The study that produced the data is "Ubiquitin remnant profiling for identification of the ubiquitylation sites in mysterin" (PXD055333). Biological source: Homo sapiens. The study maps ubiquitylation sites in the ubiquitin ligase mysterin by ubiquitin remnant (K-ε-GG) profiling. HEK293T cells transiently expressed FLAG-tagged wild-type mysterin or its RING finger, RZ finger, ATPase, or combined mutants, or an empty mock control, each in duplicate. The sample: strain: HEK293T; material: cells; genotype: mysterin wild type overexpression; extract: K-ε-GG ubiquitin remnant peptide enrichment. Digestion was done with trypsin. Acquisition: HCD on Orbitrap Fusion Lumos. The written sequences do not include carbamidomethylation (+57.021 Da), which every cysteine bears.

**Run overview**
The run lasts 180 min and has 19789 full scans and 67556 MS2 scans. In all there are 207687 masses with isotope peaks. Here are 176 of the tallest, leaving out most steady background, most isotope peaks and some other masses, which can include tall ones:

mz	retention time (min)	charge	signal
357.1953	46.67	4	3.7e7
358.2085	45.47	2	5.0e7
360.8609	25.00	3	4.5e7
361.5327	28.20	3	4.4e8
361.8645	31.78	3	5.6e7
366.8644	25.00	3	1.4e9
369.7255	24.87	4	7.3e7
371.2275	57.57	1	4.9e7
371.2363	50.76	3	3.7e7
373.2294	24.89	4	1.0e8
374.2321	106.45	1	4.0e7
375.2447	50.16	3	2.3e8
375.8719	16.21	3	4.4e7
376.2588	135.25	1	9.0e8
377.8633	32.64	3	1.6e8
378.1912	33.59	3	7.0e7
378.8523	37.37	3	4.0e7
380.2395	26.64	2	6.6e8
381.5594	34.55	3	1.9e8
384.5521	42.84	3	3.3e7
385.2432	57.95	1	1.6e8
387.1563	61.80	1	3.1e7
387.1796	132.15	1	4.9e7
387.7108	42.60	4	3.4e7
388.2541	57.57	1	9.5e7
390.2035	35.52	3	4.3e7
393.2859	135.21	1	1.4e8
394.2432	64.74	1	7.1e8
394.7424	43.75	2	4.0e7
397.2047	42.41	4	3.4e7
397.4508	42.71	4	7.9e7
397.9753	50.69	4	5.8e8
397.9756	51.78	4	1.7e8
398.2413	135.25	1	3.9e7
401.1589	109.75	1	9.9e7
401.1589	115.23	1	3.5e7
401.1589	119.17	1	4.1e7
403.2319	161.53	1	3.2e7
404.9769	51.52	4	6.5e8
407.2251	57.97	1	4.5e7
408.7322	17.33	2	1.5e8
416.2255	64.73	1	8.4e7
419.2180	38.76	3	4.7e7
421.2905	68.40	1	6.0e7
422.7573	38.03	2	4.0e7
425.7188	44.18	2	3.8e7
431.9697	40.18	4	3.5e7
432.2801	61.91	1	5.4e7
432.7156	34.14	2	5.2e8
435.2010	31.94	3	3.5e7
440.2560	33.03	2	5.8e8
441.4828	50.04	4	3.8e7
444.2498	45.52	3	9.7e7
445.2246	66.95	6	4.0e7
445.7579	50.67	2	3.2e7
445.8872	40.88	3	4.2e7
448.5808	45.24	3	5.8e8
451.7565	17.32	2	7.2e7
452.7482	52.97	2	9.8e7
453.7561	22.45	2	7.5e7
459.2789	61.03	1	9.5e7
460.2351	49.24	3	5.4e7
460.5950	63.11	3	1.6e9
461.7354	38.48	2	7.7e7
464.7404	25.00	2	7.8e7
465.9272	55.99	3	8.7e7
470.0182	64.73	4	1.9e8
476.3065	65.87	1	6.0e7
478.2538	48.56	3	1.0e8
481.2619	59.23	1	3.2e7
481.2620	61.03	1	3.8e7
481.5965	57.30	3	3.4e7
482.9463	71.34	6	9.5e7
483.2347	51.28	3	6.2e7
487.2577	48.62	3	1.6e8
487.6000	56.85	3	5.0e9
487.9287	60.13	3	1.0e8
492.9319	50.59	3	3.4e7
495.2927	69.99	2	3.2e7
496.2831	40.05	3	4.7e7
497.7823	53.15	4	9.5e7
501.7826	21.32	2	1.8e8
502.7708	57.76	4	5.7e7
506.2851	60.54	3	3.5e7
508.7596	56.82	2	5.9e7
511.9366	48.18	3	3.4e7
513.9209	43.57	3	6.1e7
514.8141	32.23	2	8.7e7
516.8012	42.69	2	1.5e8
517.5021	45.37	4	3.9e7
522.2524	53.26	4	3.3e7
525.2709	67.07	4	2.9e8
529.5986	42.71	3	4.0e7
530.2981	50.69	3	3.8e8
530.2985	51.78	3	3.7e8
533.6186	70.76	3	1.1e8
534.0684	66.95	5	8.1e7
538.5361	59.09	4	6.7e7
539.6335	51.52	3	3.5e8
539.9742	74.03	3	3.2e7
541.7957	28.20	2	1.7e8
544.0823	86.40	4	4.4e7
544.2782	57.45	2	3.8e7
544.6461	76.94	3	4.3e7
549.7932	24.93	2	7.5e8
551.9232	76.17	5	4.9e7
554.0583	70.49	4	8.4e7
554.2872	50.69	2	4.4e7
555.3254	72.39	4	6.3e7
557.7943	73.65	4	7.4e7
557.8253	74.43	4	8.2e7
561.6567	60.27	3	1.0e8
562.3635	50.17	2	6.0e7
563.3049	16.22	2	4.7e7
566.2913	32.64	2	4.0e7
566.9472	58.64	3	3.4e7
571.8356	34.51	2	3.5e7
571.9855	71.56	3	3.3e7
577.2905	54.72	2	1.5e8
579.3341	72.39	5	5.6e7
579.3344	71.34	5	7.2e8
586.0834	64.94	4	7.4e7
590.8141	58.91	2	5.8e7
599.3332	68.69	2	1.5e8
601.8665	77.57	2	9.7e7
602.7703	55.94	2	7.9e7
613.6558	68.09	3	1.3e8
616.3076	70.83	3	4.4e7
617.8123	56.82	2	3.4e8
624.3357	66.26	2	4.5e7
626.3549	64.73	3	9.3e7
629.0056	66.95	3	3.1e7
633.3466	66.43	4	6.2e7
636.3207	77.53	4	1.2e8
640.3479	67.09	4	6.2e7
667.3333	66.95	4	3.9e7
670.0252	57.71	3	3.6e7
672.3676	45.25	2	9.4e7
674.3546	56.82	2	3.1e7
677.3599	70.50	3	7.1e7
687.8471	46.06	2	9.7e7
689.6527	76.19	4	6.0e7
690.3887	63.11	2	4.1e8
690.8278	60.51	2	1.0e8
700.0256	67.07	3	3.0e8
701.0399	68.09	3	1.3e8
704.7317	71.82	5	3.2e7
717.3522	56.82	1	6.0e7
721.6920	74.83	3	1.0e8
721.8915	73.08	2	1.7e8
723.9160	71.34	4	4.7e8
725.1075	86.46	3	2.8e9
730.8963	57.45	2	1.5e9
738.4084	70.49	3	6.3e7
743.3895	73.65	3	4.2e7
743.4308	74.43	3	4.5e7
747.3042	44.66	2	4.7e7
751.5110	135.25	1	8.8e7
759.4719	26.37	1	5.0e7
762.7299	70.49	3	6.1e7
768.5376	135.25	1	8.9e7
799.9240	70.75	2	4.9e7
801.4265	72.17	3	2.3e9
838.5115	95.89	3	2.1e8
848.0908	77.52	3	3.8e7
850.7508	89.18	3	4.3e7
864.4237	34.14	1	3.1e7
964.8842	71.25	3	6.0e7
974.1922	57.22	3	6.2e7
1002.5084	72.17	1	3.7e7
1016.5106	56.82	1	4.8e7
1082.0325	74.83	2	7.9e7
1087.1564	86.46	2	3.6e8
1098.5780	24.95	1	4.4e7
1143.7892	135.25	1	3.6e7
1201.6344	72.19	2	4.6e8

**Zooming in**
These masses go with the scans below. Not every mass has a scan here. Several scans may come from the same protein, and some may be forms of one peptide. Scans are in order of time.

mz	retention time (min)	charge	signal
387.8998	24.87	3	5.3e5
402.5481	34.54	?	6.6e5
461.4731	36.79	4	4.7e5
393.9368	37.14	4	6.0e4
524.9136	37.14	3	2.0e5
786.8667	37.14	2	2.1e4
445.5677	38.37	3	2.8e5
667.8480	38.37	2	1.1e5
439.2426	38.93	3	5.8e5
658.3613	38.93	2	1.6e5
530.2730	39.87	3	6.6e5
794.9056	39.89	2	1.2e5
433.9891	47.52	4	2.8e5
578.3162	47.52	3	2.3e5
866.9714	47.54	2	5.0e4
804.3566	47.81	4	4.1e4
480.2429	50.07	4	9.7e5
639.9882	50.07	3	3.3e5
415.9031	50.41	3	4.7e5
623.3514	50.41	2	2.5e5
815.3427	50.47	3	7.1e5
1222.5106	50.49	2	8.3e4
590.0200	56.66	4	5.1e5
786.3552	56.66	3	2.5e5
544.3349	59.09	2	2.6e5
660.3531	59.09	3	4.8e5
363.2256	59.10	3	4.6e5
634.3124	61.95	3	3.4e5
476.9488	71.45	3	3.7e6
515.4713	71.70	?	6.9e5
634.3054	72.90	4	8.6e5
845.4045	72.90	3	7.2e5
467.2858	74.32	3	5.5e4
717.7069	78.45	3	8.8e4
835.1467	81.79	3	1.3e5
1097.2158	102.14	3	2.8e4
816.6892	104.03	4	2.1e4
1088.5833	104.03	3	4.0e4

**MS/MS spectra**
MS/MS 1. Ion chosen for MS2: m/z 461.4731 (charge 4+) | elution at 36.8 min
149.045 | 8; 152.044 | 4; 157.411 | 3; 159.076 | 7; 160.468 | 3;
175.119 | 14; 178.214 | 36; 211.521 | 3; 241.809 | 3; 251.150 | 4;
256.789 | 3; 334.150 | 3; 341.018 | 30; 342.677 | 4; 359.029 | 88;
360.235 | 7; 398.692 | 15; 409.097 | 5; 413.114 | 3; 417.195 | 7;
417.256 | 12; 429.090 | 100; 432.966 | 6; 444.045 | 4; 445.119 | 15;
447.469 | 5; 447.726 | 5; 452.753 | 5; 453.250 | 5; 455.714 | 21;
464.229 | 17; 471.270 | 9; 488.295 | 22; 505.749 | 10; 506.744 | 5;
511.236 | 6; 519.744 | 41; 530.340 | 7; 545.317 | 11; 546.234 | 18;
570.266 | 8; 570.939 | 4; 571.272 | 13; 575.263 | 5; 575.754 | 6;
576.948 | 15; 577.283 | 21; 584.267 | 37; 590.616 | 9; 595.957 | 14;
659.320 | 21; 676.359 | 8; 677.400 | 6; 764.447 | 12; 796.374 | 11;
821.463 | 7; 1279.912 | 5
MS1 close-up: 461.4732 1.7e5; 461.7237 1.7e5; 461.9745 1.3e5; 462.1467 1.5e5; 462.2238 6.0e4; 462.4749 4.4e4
Likeliest peptide: RMEELHNQEMQK(+114.04)R
How sure: 99%
Other possibilities: none
Source protein: Splicing factor, proline- and glutamine-rich (SFPQ, P23246)
Annotated peaks: 175.119: y1 | 417.256: y2 | 545.317: y3 | 676.359: y4 | 417.195: b3 | 546.234: b4 | 659.320: b5 | 796.374: b6 | 398.692: b6²⁺ | 455.714: b7²⁺ | 519.744: b8²⁺ | 584.267: b9²⁺ | 511.236: b8-NH3²⁺ | 575.263: b9-H2O²⁺ | 575.754: b9-NH3²⁺

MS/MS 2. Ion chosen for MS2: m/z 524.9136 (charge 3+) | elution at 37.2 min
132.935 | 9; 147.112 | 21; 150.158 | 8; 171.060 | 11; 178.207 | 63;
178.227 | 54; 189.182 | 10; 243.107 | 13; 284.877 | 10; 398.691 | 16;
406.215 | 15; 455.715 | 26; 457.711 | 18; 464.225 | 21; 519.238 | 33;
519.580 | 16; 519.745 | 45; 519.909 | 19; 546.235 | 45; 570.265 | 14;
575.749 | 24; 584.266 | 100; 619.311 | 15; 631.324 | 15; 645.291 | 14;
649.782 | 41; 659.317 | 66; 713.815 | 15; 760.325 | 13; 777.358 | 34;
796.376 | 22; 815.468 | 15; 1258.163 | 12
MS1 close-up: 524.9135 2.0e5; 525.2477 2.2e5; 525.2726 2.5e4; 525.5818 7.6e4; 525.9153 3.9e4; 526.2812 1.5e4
Against scan 1, the neutral mass is about 270.14 Da lighter. The peaks in common include that scan's b4, b5, b6, b6²⁺, b7²⁺, b8²⁺ and b9²⁺. Moved by the same mass: scan 1's y2 to 147.112 (y1 here), y4 to 406.215 (y3 here).
Likeliest peptide: RMEELHNQEMQK
How sure: 99%
Other possibilities: none
Source protein: Splicing factor, proline- and glutamine-rich (SFPQ, P23246)
Annotated peaks: 147.112: y1 | 406.215: y3 | 777.358: y6 | 457.711: y7²⁺ | 546.235: b4 | 659.317: b5 | 796.376: b6 | 398.691: b6²⁺ | 455.715: b7²⁺ | 519.745: b8²⁺ | 584.266: b9²⁺ | 649.782: b10²⁺ | 713.815: b11²⁺ | 760.325: y6-NH3 | 570.265: y9-NH3²⁺ | 575.749: b9-NH3²⁺ | 631.324: a5 | 519.238: precursor-NH3³⁺ | 243.107: internal-NQ

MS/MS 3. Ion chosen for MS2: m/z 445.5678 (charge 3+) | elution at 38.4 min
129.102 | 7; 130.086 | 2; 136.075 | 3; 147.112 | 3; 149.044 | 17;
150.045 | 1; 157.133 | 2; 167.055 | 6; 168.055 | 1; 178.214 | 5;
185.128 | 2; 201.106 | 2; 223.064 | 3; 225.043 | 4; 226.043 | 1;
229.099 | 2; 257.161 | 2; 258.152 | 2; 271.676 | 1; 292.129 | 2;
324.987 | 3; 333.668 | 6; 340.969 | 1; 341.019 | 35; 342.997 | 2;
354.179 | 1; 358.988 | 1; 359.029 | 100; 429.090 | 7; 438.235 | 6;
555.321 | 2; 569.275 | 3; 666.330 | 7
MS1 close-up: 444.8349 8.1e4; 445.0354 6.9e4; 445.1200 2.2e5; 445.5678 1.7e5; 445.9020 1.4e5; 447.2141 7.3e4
Likeliest peptide: LAQK(+114.04)NPMYQK
How sure: 90%
Other possibilities: none
Source protein: Splicing factor, proline- and glutamine-rich (SFPQ, P23246)
Annotated peaks: 147.112: y1 | 438.235: y3 | 569.275: y4 | 666.330: y5 | 333.668: y5²⁺ | 185.128: b2 | 555.321: b4 | 129.102: y1-H2O | 130.086: y1-NH3 | 257.161: y2-H2O | 157.133: a2 | 136.075: imm. Y

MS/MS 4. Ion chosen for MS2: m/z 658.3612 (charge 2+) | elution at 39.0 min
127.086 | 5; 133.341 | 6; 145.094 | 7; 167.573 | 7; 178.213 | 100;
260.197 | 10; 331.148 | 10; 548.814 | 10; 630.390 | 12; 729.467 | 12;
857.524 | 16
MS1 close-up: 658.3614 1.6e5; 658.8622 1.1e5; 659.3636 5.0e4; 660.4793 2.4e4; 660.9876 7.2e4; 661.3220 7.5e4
Likeliest peptide: AMQQQVQK(+114.04)LK
How sure: 98%
Other possibilities: none
Source protein: Hsp70-binding protein 1 (HSPBP1, Q9NZL4)
Annotated peaks: 260.197: y2 | 630.390: y4 | 729.467: y5 | 857.524: y6 | 331.148: b3 | 548.814: y8-NH3²⁺

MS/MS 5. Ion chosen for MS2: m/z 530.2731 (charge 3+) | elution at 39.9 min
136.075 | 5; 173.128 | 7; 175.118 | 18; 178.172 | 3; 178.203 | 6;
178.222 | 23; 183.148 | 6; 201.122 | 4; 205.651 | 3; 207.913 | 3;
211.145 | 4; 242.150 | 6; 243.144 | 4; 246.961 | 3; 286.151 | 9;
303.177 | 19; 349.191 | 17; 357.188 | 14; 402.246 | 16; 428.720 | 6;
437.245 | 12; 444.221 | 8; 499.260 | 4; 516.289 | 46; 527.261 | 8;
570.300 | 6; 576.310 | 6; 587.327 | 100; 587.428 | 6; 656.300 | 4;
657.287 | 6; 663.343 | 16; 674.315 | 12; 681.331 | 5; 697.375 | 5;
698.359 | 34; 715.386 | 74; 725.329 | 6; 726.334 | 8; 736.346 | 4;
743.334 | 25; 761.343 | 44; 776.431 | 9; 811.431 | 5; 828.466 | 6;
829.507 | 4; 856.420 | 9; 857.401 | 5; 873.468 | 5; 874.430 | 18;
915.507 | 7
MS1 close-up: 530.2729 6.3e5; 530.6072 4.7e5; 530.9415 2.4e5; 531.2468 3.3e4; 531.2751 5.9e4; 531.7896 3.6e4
Likeliest peptide: NK(+114.04)STESLQANVQR
How sure: 98%
Other possibilities: none
Source protein: Large ribosomal subunit protein eL13 (RPL13, P26373)
Annotated peaks: 175.118: y1 | 303.177: y2 | 402.246: y3 | 516.289: y4 | 587.327: y5 | 715.386: y6 | 828.466: y7 | 915.507: y8 | 357.188: b2 | 444.221: b3 | 674.315: b5 | 761.343: b6 | 874.430: b7 | 286.151: y2-NH3 | 499.260: y4-NH3 | 570.300: y5-NH3 | 698.359: y6-NH3 | 527.261: b4-H2O | 656.300: b5-H2O | 657.287: b5-NH3 | 743.334: b6-H2O | 856.420: b7-H2O | 857.401: b7-NH3 | 173.128: internal-SL-CO | 201.122: internal-SL | 242.150: internal-LQ

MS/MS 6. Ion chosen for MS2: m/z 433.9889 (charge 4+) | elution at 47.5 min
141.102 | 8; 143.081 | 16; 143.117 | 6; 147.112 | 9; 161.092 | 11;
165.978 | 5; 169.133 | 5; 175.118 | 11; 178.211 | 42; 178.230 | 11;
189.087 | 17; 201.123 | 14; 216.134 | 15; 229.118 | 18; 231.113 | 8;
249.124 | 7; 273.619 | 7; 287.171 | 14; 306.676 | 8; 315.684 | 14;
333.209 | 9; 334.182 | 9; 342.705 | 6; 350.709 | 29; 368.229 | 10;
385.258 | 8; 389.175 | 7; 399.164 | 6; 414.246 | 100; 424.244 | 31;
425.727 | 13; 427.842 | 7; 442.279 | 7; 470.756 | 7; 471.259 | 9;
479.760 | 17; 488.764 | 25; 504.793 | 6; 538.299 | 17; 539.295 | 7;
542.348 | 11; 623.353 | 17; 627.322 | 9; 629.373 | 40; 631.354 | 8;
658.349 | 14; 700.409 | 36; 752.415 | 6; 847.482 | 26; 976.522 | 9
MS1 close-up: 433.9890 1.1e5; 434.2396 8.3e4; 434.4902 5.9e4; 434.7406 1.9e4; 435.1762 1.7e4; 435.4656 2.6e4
Likeliest peptide: STGK(+114.04)GIVEFASKPAAR
How sure: 99%
Other possibilities: none
Source protein: Splicing factor, proline- and glutamine-rich (SFPQ, P23246)
Annotated peaks: 175.118: y1 | 414.246: y4 | 542.348: y5 | 629.373: y6 | 700.409: y7 | 350.709: y7²⁺ | 847.482: y8 | 424.244: y8²⁺ | 976.522: y9 | 488.764: y9²⁺ | 538.299: y10²⁺ | 623.353: y12²⁺ | 189.087: b2 | 658.349: b6 | 306.676: y6-NH3²⁺ | 479.760: y9-H2O²⁺ | 161.092: a2 | 143.081: internal-AA | 201.123: internal-VE-CO | 216.134: internal-SK | 229.118: internal-VE | 287.171: internal-ASK | 368.229: internal-KPAA

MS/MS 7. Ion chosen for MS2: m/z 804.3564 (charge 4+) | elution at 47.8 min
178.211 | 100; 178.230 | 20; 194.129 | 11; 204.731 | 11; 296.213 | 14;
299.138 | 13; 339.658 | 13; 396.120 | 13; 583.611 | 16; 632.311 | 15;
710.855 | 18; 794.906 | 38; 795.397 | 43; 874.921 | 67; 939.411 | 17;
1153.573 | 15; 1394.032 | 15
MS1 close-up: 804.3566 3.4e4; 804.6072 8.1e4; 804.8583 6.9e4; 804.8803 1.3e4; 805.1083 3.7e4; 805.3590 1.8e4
Likeliest peptide: GGAGNTSTSCGDSNSICPAPSTMSKAEEAK(+114.04)K
How sure: 30%
Other possibilities: GGAGNTSTSCGDSNSICPAPSTMSK(+114.04)AEEAKK (prob. 20%); GGAGNTSTSCGDSNSICPAPSTMSKAEEAKK(+114.04) (prob. 10%); another sequence or form (prob. 40%)
Localization is not certain.
Source protein: Ribose-5-phosphate isomerase (RPIA, P49247), if the peptide is right
Annotated peaks (first sequence): 710.855: y12²⁺ | 794.906: y14²⁺ | 874.921: y15²⁺ | 583.611: y15³⁺ | 632.311: internal-PSTMSK

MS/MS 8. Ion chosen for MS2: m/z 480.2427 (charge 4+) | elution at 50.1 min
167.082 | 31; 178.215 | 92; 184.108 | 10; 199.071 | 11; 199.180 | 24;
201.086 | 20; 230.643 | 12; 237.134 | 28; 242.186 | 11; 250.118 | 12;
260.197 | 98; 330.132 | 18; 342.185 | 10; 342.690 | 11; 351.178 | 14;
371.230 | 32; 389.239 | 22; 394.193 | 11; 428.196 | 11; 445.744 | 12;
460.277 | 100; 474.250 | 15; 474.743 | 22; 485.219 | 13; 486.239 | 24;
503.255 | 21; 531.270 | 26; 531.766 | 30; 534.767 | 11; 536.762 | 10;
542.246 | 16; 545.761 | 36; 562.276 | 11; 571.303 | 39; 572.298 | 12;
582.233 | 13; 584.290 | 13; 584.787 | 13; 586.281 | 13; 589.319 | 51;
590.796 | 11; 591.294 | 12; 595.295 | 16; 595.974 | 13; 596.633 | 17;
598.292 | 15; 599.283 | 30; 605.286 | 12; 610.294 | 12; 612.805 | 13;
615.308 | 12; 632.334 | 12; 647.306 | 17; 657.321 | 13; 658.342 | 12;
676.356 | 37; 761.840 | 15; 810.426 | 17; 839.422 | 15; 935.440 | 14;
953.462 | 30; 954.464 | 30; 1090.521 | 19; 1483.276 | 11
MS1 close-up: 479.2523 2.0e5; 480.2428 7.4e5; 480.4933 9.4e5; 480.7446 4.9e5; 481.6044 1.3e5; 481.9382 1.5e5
Likeliest peptide: QMK(+114.04)NIVHNYSEAEIK
How sure: 99%
Other possibilities: none
Source protein: Epsin-1 (EPN1, Q9Y6I3)
Annotated peaks: 260.197: y2 | 389.239: y3 | 460.277: y4 | 230.643: y4²⁺ | 589.319: y5 | 676.356: y6 | 839.422: y7 | 953.462: y8 | 1090.521: y9 | 545.761: y9²⁺ | 595.295: y10²⁺ | 591.294: b14³⁺ | 242.186: y2-H2O | 371.230: y3-H2O | 571.303: y5-H2O | 572.298: y5-NH3 | 658.342: y6-H2O | 935.440: y8-H2O | 536.762: y9-H2O²⁺ | 586.281: y10-H2O²⁺ | 485.219: b3-NH3 | 810.426: b6-H2O | 474.743: b7-NH3²⁺ | 531.270: b8-H2O²⁺ | 531.766: b8-NH3²⁺ | 612.805: b9-H2O²⁺ | 474.250: a3 | 201.086: internal-EA | 237.134: internal-VH | 330.132: internal-EAE | 351.178: internal-VHN | 954.464: y8 iso1

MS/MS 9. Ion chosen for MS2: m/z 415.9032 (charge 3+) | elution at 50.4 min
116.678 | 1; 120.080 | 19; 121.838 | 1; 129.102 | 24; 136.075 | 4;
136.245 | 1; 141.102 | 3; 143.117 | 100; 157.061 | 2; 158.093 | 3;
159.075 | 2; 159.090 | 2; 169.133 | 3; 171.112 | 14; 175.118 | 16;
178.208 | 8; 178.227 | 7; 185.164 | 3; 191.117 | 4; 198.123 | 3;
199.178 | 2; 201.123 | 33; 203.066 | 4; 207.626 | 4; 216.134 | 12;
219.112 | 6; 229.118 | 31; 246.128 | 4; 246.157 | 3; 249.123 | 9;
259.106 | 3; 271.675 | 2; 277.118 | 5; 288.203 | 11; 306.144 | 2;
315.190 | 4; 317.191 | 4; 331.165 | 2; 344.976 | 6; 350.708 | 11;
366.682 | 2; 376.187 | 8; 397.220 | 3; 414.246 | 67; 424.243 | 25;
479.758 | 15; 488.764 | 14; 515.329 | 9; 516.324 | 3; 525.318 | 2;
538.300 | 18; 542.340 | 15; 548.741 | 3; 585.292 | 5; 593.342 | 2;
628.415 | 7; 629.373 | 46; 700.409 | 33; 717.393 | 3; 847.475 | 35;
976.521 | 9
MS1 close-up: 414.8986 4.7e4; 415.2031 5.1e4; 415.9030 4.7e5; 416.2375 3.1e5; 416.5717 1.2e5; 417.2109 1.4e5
Relative to scan 6, this peptide measures about 487.24 Da lighter. Shared peaks include scan 6's y6, y7, y7²⁺, y8, y8²⁺, y9, y9²⁺ and y10²⁺. Shifted by that mass: scan 6's b6 to 171.112 (b2 here).
Likeliest peptide: GIVEFASKPAAR
How sure: 99%
Other possibilities: none
Source protein: Splicing factor, proline- and glutamine-rich (SFPQ, P23246)
Annotated peaks: 175.118: y1 | 246.157: y2 | 317.191: y3 | 414.246: y4 | 207.626: y4²⁺ | 542.340: y5 | 271.675: y5²⁺ | 629.373: y6 | 315.190: y6²⁺ | 700.409: y7 | 350.708: y7²⁺ | 847.475: y8 | 424.243: y8²⁺ | 976.521: y9 | 488.764: y9²⁺ | 538.300: y10²⁺ | 171.112: b2 | 158.093: y1-NH3 | 397.220: y4-NH3 | 525.318: y5-NH3 | 479.758: y9-H2O²⁺ | 143.117: a2 | 159.075: internal-AS | 191.117: internal-FA-CO | 198.123: internal-SK-H2O | 201.123: internal-VE-CO | 216.134: internal-SK | 219.112: internal-FA | 229.118: internal-VE | 249.123: internal-EF-CO | 259.106: internal-EF-H2O | 277.118: internal-EF | 306.144: internal-FAS | 376.187: internal-VEF | 120.080: imm. F

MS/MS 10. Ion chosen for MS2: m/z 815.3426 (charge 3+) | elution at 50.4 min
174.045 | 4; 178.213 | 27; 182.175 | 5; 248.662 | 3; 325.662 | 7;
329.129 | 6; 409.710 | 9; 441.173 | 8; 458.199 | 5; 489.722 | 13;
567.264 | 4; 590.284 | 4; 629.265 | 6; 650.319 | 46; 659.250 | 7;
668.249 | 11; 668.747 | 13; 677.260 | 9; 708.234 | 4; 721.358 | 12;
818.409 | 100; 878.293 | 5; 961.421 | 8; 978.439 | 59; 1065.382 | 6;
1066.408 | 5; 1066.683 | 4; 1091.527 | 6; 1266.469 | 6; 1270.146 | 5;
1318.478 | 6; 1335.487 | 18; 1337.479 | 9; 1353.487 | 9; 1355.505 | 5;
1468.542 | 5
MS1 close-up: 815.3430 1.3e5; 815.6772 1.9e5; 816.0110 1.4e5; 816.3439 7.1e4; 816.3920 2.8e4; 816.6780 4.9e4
Likeliest peptide: GGAGNTSTSCGDSNSICPAPSTMSK
How sure: 90%
Other possibilities: none
Source protein: Ribose-5-phosphate isomerase (RPIA, P49247)
Annotated peaks: 650.319: y6 | 325.662: y6²⁺ | 721.358: y7 | 818.409: y8 | 409.710: y8²⁺ | 978.439: y9 | 489.722: y9²⁺ | 1091.527: y10 | 458.199: b6 | 1065.382: b12 | 1266.469: b14 | 1353.487: b15 | 961.421: y9-NH3 | 441.173: b6-NH3 | 1335.487: b15-H2O | 329.129: internal-CPA

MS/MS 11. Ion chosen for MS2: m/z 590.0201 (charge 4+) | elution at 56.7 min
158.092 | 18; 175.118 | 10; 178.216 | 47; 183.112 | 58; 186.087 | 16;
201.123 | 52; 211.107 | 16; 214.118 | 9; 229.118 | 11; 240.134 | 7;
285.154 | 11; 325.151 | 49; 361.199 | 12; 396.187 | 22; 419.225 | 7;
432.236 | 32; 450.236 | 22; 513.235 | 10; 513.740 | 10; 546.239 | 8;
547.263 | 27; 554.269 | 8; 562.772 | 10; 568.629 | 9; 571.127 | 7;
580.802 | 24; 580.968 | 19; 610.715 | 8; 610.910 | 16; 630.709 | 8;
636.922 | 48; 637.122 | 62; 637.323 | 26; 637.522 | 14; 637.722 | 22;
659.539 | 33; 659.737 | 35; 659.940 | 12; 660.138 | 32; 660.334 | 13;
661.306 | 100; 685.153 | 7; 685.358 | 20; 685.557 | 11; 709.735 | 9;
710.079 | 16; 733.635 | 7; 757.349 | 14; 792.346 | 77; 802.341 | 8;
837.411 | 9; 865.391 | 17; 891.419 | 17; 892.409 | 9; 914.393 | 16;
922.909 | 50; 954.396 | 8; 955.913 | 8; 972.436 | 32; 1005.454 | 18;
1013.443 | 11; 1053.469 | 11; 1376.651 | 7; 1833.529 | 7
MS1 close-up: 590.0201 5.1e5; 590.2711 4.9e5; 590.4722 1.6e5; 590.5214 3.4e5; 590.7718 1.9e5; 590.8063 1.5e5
Likeliest peptide: EVNAVDSEHEK(+114.04)NVMNDAWR
How sure: 99%
Other possibilities: none
Source protein: Insulin-degrading enzyme (IDE, P14735)
Annotated peaks: 175.118: y1 | 361.199: y2 | 432.236: y3 | 547.263: y4 | 661.306: y5 | 792.346: y6 | 891.419: y7 | 1005.454: y8 | 1376.651: y10 | 757.349: y11²⁺ | 865.391: y13²⁺ | 922.909: y14²⁺ | 972.436: y15²⁺ | 229.118: b2 | 158.092: y1-NH3 | 914.393: y14-NH3²⁺ | 211.107: b2-H2O | 325.151: b3-H2O | 396.187: b4-H2O | 201.123: a2 | 186.087: internal-NA | 214.118: internal-VN | 285.154: internal-VNA

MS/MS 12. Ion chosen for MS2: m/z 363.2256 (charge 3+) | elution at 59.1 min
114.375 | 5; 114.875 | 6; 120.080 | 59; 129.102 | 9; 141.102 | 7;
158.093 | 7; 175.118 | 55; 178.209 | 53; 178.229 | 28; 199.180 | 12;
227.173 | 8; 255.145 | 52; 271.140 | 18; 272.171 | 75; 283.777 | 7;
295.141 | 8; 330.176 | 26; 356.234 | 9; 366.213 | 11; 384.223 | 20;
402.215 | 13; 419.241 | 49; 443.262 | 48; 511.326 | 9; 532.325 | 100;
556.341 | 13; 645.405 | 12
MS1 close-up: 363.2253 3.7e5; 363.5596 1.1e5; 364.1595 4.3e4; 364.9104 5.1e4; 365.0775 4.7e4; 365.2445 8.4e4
Likeliest peptide: SK(+114.04)LILFPR
How sure: 99%
Other possibilities: none
Source protein: Large ribosomal subunit protein eL13 (RPL13, P26373)
Annotated peaks: 175.118: y1 | 272.171: y2 | 419.241: y3 | 532.325: y4 | 645.405: y5 | 330.176: b2 | 443.262: b3 | 556.341: b4 | 158.093: y1-NH3 | 255.145: y2-NH3 | 402.215: y3-NH3 | 199.180: internal-LI-CO | 227.173: internal-LI | 120.080: imm. F

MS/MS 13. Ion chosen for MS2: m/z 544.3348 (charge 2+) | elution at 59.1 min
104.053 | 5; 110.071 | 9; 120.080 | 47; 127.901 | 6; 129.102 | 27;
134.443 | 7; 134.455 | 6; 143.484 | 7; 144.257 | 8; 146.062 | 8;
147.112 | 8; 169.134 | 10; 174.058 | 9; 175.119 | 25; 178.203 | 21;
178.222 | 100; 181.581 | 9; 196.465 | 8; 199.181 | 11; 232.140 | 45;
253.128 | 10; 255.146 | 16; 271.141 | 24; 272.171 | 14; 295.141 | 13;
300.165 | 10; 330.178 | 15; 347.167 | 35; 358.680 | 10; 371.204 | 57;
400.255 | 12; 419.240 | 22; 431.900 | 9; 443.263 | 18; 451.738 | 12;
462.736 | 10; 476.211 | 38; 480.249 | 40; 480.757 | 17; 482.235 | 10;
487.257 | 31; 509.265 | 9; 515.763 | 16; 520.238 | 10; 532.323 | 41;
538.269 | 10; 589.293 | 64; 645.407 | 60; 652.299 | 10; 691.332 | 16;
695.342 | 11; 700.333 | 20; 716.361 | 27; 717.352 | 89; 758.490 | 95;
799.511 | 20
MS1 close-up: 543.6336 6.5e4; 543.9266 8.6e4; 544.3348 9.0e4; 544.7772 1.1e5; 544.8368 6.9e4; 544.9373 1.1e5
The same neutral mass as scan 12, at another charge and at about the same time. Recurring here: that scan's b2, b3, y1, y2, y3, y4 and y5.
Likeliest peptide: SK(+114.04)LILFPR
How sure: 99%
Other possibilities: none
Source protein: Large ribosomal subunit protein eL13 (RPL13, P26373)
Annotated peaks: 175.119: y1 | 272.171: y2 | 419.240: y3 | 532.323: y4 | 645.407: y5 | 758.490: y6 | 330.178: b2 | 443.263: b3 | 255.146: y2-NH3 | 120.080: imm. F

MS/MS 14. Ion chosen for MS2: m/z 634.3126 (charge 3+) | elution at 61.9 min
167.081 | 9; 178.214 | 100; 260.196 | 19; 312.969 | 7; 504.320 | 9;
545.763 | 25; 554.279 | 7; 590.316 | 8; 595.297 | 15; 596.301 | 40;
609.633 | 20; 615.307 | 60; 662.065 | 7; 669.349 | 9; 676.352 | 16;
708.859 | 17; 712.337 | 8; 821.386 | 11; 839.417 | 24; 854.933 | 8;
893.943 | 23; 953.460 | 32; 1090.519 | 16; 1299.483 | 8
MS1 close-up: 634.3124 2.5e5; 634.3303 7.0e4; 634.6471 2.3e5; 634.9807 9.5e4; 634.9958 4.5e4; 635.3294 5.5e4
Against scan 8, the neutral mass is about 17.03 Da lighter. Shared peaks include that scan's y2, y6, y7, y8, y9, y9²⁺ and y10²⁺.
Likeliest peptide: (-17.03)-QMK(+114.04)NIVHNYSEAEIK
How sure: 99%
Other possibilities: none
Source protein: Epsin-1 (EPN1, Q9Y6I3)
Annotated peaks: 260.196: y2 | 676.352: y6 | 839.417: y7 | 953.460: y8 | 1090.519: y9 | 545.763: y9²⁺ | 595.297: y10²⁺ | 708.859: y12²⁺

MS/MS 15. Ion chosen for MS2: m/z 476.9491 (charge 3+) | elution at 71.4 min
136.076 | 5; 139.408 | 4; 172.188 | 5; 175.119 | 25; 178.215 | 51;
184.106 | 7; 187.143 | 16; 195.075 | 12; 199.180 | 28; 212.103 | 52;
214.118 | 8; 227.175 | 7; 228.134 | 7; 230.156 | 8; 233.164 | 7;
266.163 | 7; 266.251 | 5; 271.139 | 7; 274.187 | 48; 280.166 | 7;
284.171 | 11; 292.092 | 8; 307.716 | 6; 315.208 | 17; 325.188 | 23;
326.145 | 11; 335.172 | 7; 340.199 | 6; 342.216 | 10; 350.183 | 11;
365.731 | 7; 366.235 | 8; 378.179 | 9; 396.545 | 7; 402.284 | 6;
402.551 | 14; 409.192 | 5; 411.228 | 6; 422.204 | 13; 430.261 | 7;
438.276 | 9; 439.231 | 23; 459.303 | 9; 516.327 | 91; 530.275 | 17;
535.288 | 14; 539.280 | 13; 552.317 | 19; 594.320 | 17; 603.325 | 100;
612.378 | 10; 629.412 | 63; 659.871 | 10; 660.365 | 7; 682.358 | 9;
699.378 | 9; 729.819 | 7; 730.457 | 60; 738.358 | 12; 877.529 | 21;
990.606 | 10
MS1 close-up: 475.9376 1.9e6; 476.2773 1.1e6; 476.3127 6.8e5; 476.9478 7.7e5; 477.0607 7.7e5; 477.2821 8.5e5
Likeliest peptide: NPNLLFTLK(+114.04)VR
How sure: 99%
Other possibilities: none
Source protein: Ran-binding protein 9 (RANBP9, Q96S59)
Annotated peaks: 175.119: y1 | 274.187: y2 | 516.327: y3 | 629.412: y4 | 315.208: y4²⁺ | 730.457: y5 | 365.731: y5²⁺ | 877.529: y6 | 990.606: y7 | 212.103: b2 | 326.145: b3 | 439.231: b4 | 552.317: b5 | 699.378: b6 | 612.378: y4-NH3 | 430.261: y6-H2O²⁺ | 195.075: b2-NH3 | 422.204: b4-NH3 | 535.288: b5-NH3 | 682.358: b6-NH3 | 184.106: a2 | 199.180: internal-LL-CO | 227.175: internal-LL | 228.134: internal-NL | 325.188: internal-PNL | 342.216: internal-K(+114.04)V

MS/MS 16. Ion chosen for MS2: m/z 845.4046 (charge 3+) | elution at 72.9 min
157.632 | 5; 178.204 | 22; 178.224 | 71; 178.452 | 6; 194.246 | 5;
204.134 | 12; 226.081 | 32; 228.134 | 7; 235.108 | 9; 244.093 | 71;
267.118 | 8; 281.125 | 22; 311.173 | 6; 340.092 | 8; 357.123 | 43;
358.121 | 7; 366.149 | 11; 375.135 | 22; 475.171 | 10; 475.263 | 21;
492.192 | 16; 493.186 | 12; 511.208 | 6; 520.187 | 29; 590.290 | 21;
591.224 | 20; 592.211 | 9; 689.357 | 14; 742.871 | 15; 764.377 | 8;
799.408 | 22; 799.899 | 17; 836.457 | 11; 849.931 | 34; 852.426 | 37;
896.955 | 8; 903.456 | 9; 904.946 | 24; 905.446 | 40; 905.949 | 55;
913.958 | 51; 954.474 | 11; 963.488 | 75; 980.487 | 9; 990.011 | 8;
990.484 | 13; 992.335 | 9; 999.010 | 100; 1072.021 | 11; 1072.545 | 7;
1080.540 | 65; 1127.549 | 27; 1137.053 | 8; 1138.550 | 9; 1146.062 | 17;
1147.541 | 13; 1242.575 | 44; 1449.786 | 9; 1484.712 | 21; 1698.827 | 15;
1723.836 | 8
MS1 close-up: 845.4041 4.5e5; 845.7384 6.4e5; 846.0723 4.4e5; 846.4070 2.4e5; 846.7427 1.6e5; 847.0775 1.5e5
Likeliest peptide: ENMYAVQTLK(+114.04)DFQYVDRDGK
How sure: 99%
Other possibilities: none
Source protein: Epsin-1 (EPN1, Q9Y6I3)
Annotated peaks: 204.134: y2 | 475.263: y4 | 590.290: y5 | 689.357: y6 | 852.426: y7 | 980.487: y8 | 1127.549: y9 | 1242.575: y10 | 1484.712: y11 | 742.871: y11²⁺ | 799.408: y12²⁺ | 1698.827: y13 | 849.931: y13²⁺ | 913.958: y14²⁺ | 963.488: y15²⁺ | 999.010: y16²⁺ | 1080.540: y17²⁺ | 1146.062: y18²⁺ | 764.377: y18³⁺ | 244.093: b2 | 375.135: b3 | 904.946: y14-H2O²⁺ | 905.446: y14-NH3²⁺ | 954.474: y15-H2O²⁺ | 990.011: y16-H2O²⁺ | 990.484: y16-NH3²⁺ | 1072.021: y17-NH3²⁺ | 1137.053: y18-H2O²⁺ | 226.081: b2-H2O | 357.123: b3-H2O | 520.187: b4-H2O | 591.224: b5-H2O | 592.211: b5-NH3 | 228.134: internal-VQ | 235.108: internal-YA | 366.149: internal-MYA | 905.949: y14-NH3²⁺ iso1

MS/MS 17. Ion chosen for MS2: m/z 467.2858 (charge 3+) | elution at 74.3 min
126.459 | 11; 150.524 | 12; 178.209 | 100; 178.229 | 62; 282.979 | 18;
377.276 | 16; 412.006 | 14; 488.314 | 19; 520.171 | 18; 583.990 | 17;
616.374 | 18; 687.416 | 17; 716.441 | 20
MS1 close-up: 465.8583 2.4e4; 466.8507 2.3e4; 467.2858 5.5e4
Likeliest peptide: LK(+114.04)AFIPQLLSR
How sure: 90%
Other possibilities: none
Source protein: Insulin-degrading enzyme (IDE, P14735)
Annotated peaks: 488.314: y4 | 616.374: y5 | 687.416: b5

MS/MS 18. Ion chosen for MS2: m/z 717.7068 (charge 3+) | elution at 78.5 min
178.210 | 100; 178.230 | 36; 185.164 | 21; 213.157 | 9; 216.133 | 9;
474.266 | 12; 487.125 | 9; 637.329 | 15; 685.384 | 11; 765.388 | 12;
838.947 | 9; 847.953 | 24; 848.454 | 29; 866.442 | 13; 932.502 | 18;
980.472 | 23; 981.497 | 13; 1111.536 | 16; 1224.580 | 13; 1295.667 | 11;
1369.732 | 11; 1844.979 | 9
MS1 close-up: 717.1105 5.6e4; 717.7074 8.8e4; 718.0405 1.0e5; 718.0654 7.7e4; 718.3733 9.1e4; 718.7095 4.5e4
Likeliest peptide: VIQCLK(+114.04)ALMNTQYGLER
How sure: 99%
Other possibilities: none
Source protein: Protein diaphanous homolog 3 (DIAPH3, Q9NSV4)
Annotated peaks: 474.266: y4 | 637.329: y5 | 765.388: y6 | 866.442: y7 | 980.472: y8 | 1111.536: y9 | 1224.580: y10 | 1295.667: y11 | 213.157: b2 | 185.164: a2

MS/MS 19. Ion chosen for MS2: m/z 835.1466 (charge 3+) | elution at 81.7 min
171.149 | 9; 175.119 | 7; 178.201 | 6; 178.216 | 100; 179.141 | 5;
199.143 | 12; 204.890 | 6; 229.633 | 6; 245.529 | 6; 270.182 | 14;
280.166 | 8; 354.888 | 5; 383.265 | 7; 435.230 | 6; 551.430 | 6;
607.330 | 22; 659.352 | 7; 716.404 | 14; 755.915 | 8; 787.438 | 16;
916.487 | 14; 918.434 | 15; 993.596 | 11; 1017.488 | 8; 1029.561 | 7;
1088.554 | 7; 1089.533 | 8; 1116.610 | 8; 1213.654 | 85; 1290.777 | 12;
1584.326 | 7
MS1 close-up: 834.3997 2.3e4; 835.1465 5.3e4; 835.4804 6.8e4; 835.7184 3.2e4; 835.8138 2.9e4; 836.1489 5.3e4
Likeliest peptide: VVALASK(+114.04)PLPTVPSLEAAQQLTR
How sure: 99%
Other possibilities: none
Source protein: Polyamine-transporting ATPase 13A2 (ATP13A2, Q9NQ11)
Annotated peaks: 175.119: y1 | 716.404: y6 | 787.438: y7 | 916.487: y8 | 1029.561: y9 | 1116.610: y10 | 1213.654: y11 | 607.330: y11²⁺ | 755.915: y14²⁺ | 199.143: b2 | 270.182: b3 | 383.265: b4 | 993.596: b9 | 1290.777: b12 | 171.149: a2

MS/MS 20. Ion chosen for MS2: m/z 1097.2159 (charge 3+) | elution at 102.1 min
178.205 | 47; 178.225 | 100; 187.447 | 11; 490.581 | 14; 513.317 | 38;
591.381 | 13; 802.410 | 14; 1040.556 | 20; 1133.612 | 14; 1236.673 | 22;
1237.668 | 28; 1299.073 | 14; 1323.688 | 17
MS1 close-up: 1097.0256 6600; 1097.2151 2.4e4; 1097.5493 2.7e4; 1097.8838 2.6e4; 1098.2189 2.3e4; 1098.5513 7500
Likeliest peptide: MLK(+114.04)DAFSLLAYSDPWNSPVGNQLDPIQR
How sure: 60%
Other possibilities: another sequence or form (prob. 40%)
Source protein: Ran-binding protein 9 (RANBP9, Q96S59), if the peptide is right
Annotated peaks: 513.317: y4 | 1040.556: y9 | 1236.673: y11 | 1323.688: y12 | 1133.612: b9 | 802.410: b6-H2O | 1237.668: y11 iso1

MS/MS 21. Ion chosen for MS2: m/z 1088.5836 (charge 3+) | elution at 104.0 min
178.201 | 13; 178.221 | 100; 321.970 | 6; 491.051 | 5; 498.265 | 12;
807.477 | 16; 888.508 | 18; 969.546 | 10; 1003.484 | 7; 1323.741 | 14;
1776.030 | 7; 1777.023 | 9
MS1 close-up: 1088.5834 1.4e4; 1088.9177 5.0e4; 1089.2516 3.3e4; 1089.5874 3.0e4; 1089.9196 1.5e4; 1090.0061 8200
Likeliest peptide: TGTLTEDGLDVMGVVPLK(+114.04)GQAFLPLVPEPR
How sure: 60%
Other possibilities: another sequence or form (prob. 40%)
Source protein: Polyamine-transporting ATPase 13A2 (ATP13A2, Q9NQ11), if the peptide is right
Annotated peaks: 498.265: y4 | 807.477: y7 | 1323.741: y12 | 1776.030: y15 | 888.508: y15²⁺ | 1777.023: y15 iso1

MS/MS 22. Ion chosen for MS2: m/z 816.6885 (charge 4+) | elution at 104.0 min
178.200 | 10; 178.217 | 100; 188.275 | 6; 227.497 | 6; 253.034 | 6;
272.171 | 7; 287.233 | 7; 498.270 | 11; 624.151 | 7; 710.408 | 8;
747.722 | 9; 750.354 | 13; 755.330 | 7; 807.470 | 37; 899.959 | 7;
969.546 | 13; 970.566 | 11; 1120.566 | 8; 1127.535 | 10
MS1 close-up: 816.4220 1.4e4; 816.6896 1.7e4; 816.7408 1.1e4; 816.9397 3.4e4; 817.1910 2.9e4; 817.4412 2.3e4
Likeliest peptide: TGTLTEDGLDVMGVVPLK(+114.04)GQAFLPLVPEPR
How sure: 60%
Other possibilities: another sequence or form (prob. 40%)
Source protein: Polyamine-transporting ATPase 13A2 (ATP13A2, Q9NQ11), if the peptide is right
Annotated peaks: 272.171: y2 | 498.270: y4 | 710.408: y6 | 807.470: y7

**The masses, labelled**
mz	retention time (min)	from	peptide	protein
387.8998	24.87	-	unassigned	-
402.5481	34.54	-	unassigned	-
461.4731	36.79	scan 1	RMEELHNQEMQK(+114.04)R	SFPQ
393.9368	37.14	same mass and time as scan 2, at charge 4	RMEELHNQEMQK	SFPQ
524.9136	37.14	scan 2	RMEELHNQEMQK	SFPQ
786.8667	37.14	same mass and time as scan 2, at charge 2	RMEELHNQEMQK	SFPQ
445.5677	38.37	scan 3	LAQK(+114.04)NPMYQK	SFPQ
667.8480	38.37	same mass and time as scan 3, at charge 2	LAQK(+114.04)NPMYQK	SFPQ
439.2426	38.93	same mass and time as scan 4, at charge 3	AMQQQVQK(+114.04)LK	HSPBP1
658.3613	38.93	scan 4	AMQQQVQK(+114.04)LK	HSPBP1
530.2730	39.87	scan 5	NK(+114.04)STESLQANVQR	RPL13
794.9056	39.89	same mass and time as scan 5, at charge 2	NK(+114.04)STESLQANVQR	RPL13
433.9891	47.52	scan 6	STGK(+114.04)GIVEFASKPAAR	SFPQ
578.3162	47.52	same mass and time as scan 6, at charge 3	STGK(+114.04)GIVEFASKPAAR	SFPQ
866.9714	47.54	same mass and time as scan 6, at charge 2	STGK(+114.04)GIVEFASKPAAR	SFPQ
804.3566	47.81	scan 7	GGAGNTSTSCGDSNSICPAPSTMSKAEEAK(+114.04)K (only a guess)	RPIA, if the peptide is right
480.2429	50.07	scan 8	QMK(+114.04)NIVHNYSEAEIK	EPN1
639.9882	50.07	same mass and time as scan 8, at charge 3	QMK(+114.04)NIVHNYSEAEIK	EPN1
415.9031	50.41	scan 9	GIVEFASKPAAR	SFPQ
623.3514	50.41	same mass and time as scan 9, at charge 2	GIVEFASKPAAR	SFPQ
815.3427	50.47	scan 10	GGAGNTSTSCGDSNSICPAPSTMSK	RPIA
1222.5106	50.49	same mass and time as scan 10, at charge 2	GGAGNTSTSCGDSNSICPAPSTMSK	RPIA
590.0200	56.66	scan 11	EVNAVDSEHEK(+114.04)NVMNDAWR	IDE
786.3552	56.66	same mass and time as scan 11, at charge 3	EVNAVDSEHEK(+114.04)NVMNDAWR	IDE
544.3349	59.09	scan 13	SK(+114.04)LILFPR	RPL13
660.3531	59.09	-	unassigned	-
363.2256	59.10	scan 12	SK(+114.04)LILFPR	RPL13
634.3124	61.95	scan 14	(-17.03)-QMK(+114.04)NIVHNYSEAEIK	EPN1
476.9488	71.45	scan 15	NPNLLFTLK(+114.04)VR	RANBP9
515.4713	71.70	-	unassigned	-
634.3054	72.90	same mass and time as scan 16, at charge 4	ENMYAVQTLK(+114.04)DFQYVDRDGK	EPN1
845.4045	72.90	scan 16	ENMYAVQTLK(+114.04)DFQYVDRDGK	EPN1
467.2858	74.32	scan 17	LK(+114.04)AFIPQLLSR	IDE
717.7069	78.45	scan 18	VIQCLK(+114.04)ALMNTQYGLER	DIAPH3
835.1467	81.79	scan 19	VVALASK(+114.04)PLPTVPSLEAAQQLTR	ATP13A2
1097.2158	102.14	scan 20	MLK(+114.04)DAFSLLAYSDPWNSPVGNQLDPIQR (uncertain)	RANBP9, if the peptide is right
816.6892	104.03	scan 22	TGTLTEDGLDVMGVVPLK(+114.04)GQAFLPLVPEPR (uncertain)	ATP13A2, if the peptide is right
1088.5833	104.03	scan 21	TGTLTEDGLDVMGVVPLK(+114.04)GQAFLPLVPEPR (uncertain)	ATP13A2, if the peptide is right

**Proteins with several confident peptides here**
- Scans 1, 2, 3, 6 and 9: 5 peptides of Splicing factor, proline- and glutamine-rich (SFPQ, P23246). These scans cover residues 410-425, 463-472 and 548-560 of its 707 residues.
- Scans 5, 12 and 13: 2 peptides of Large ribosomal subunit protein eL13 (RPL13, P26373). These scans cover residues 104-116 and 122-129 of its 211 residues.
- Scans 8, 14 and 16: 2 peptides of Epsin-1 (EPN1, Q9Y6I3). These scans cover residues 9-23 and 98-117 of its 576 residues.
- Scans 11 and 17: 2 peptides of Insulin-degrading enzyme (IDE, P14735). These scans cover residues 182-200 and 712-722 of its 1019 residues.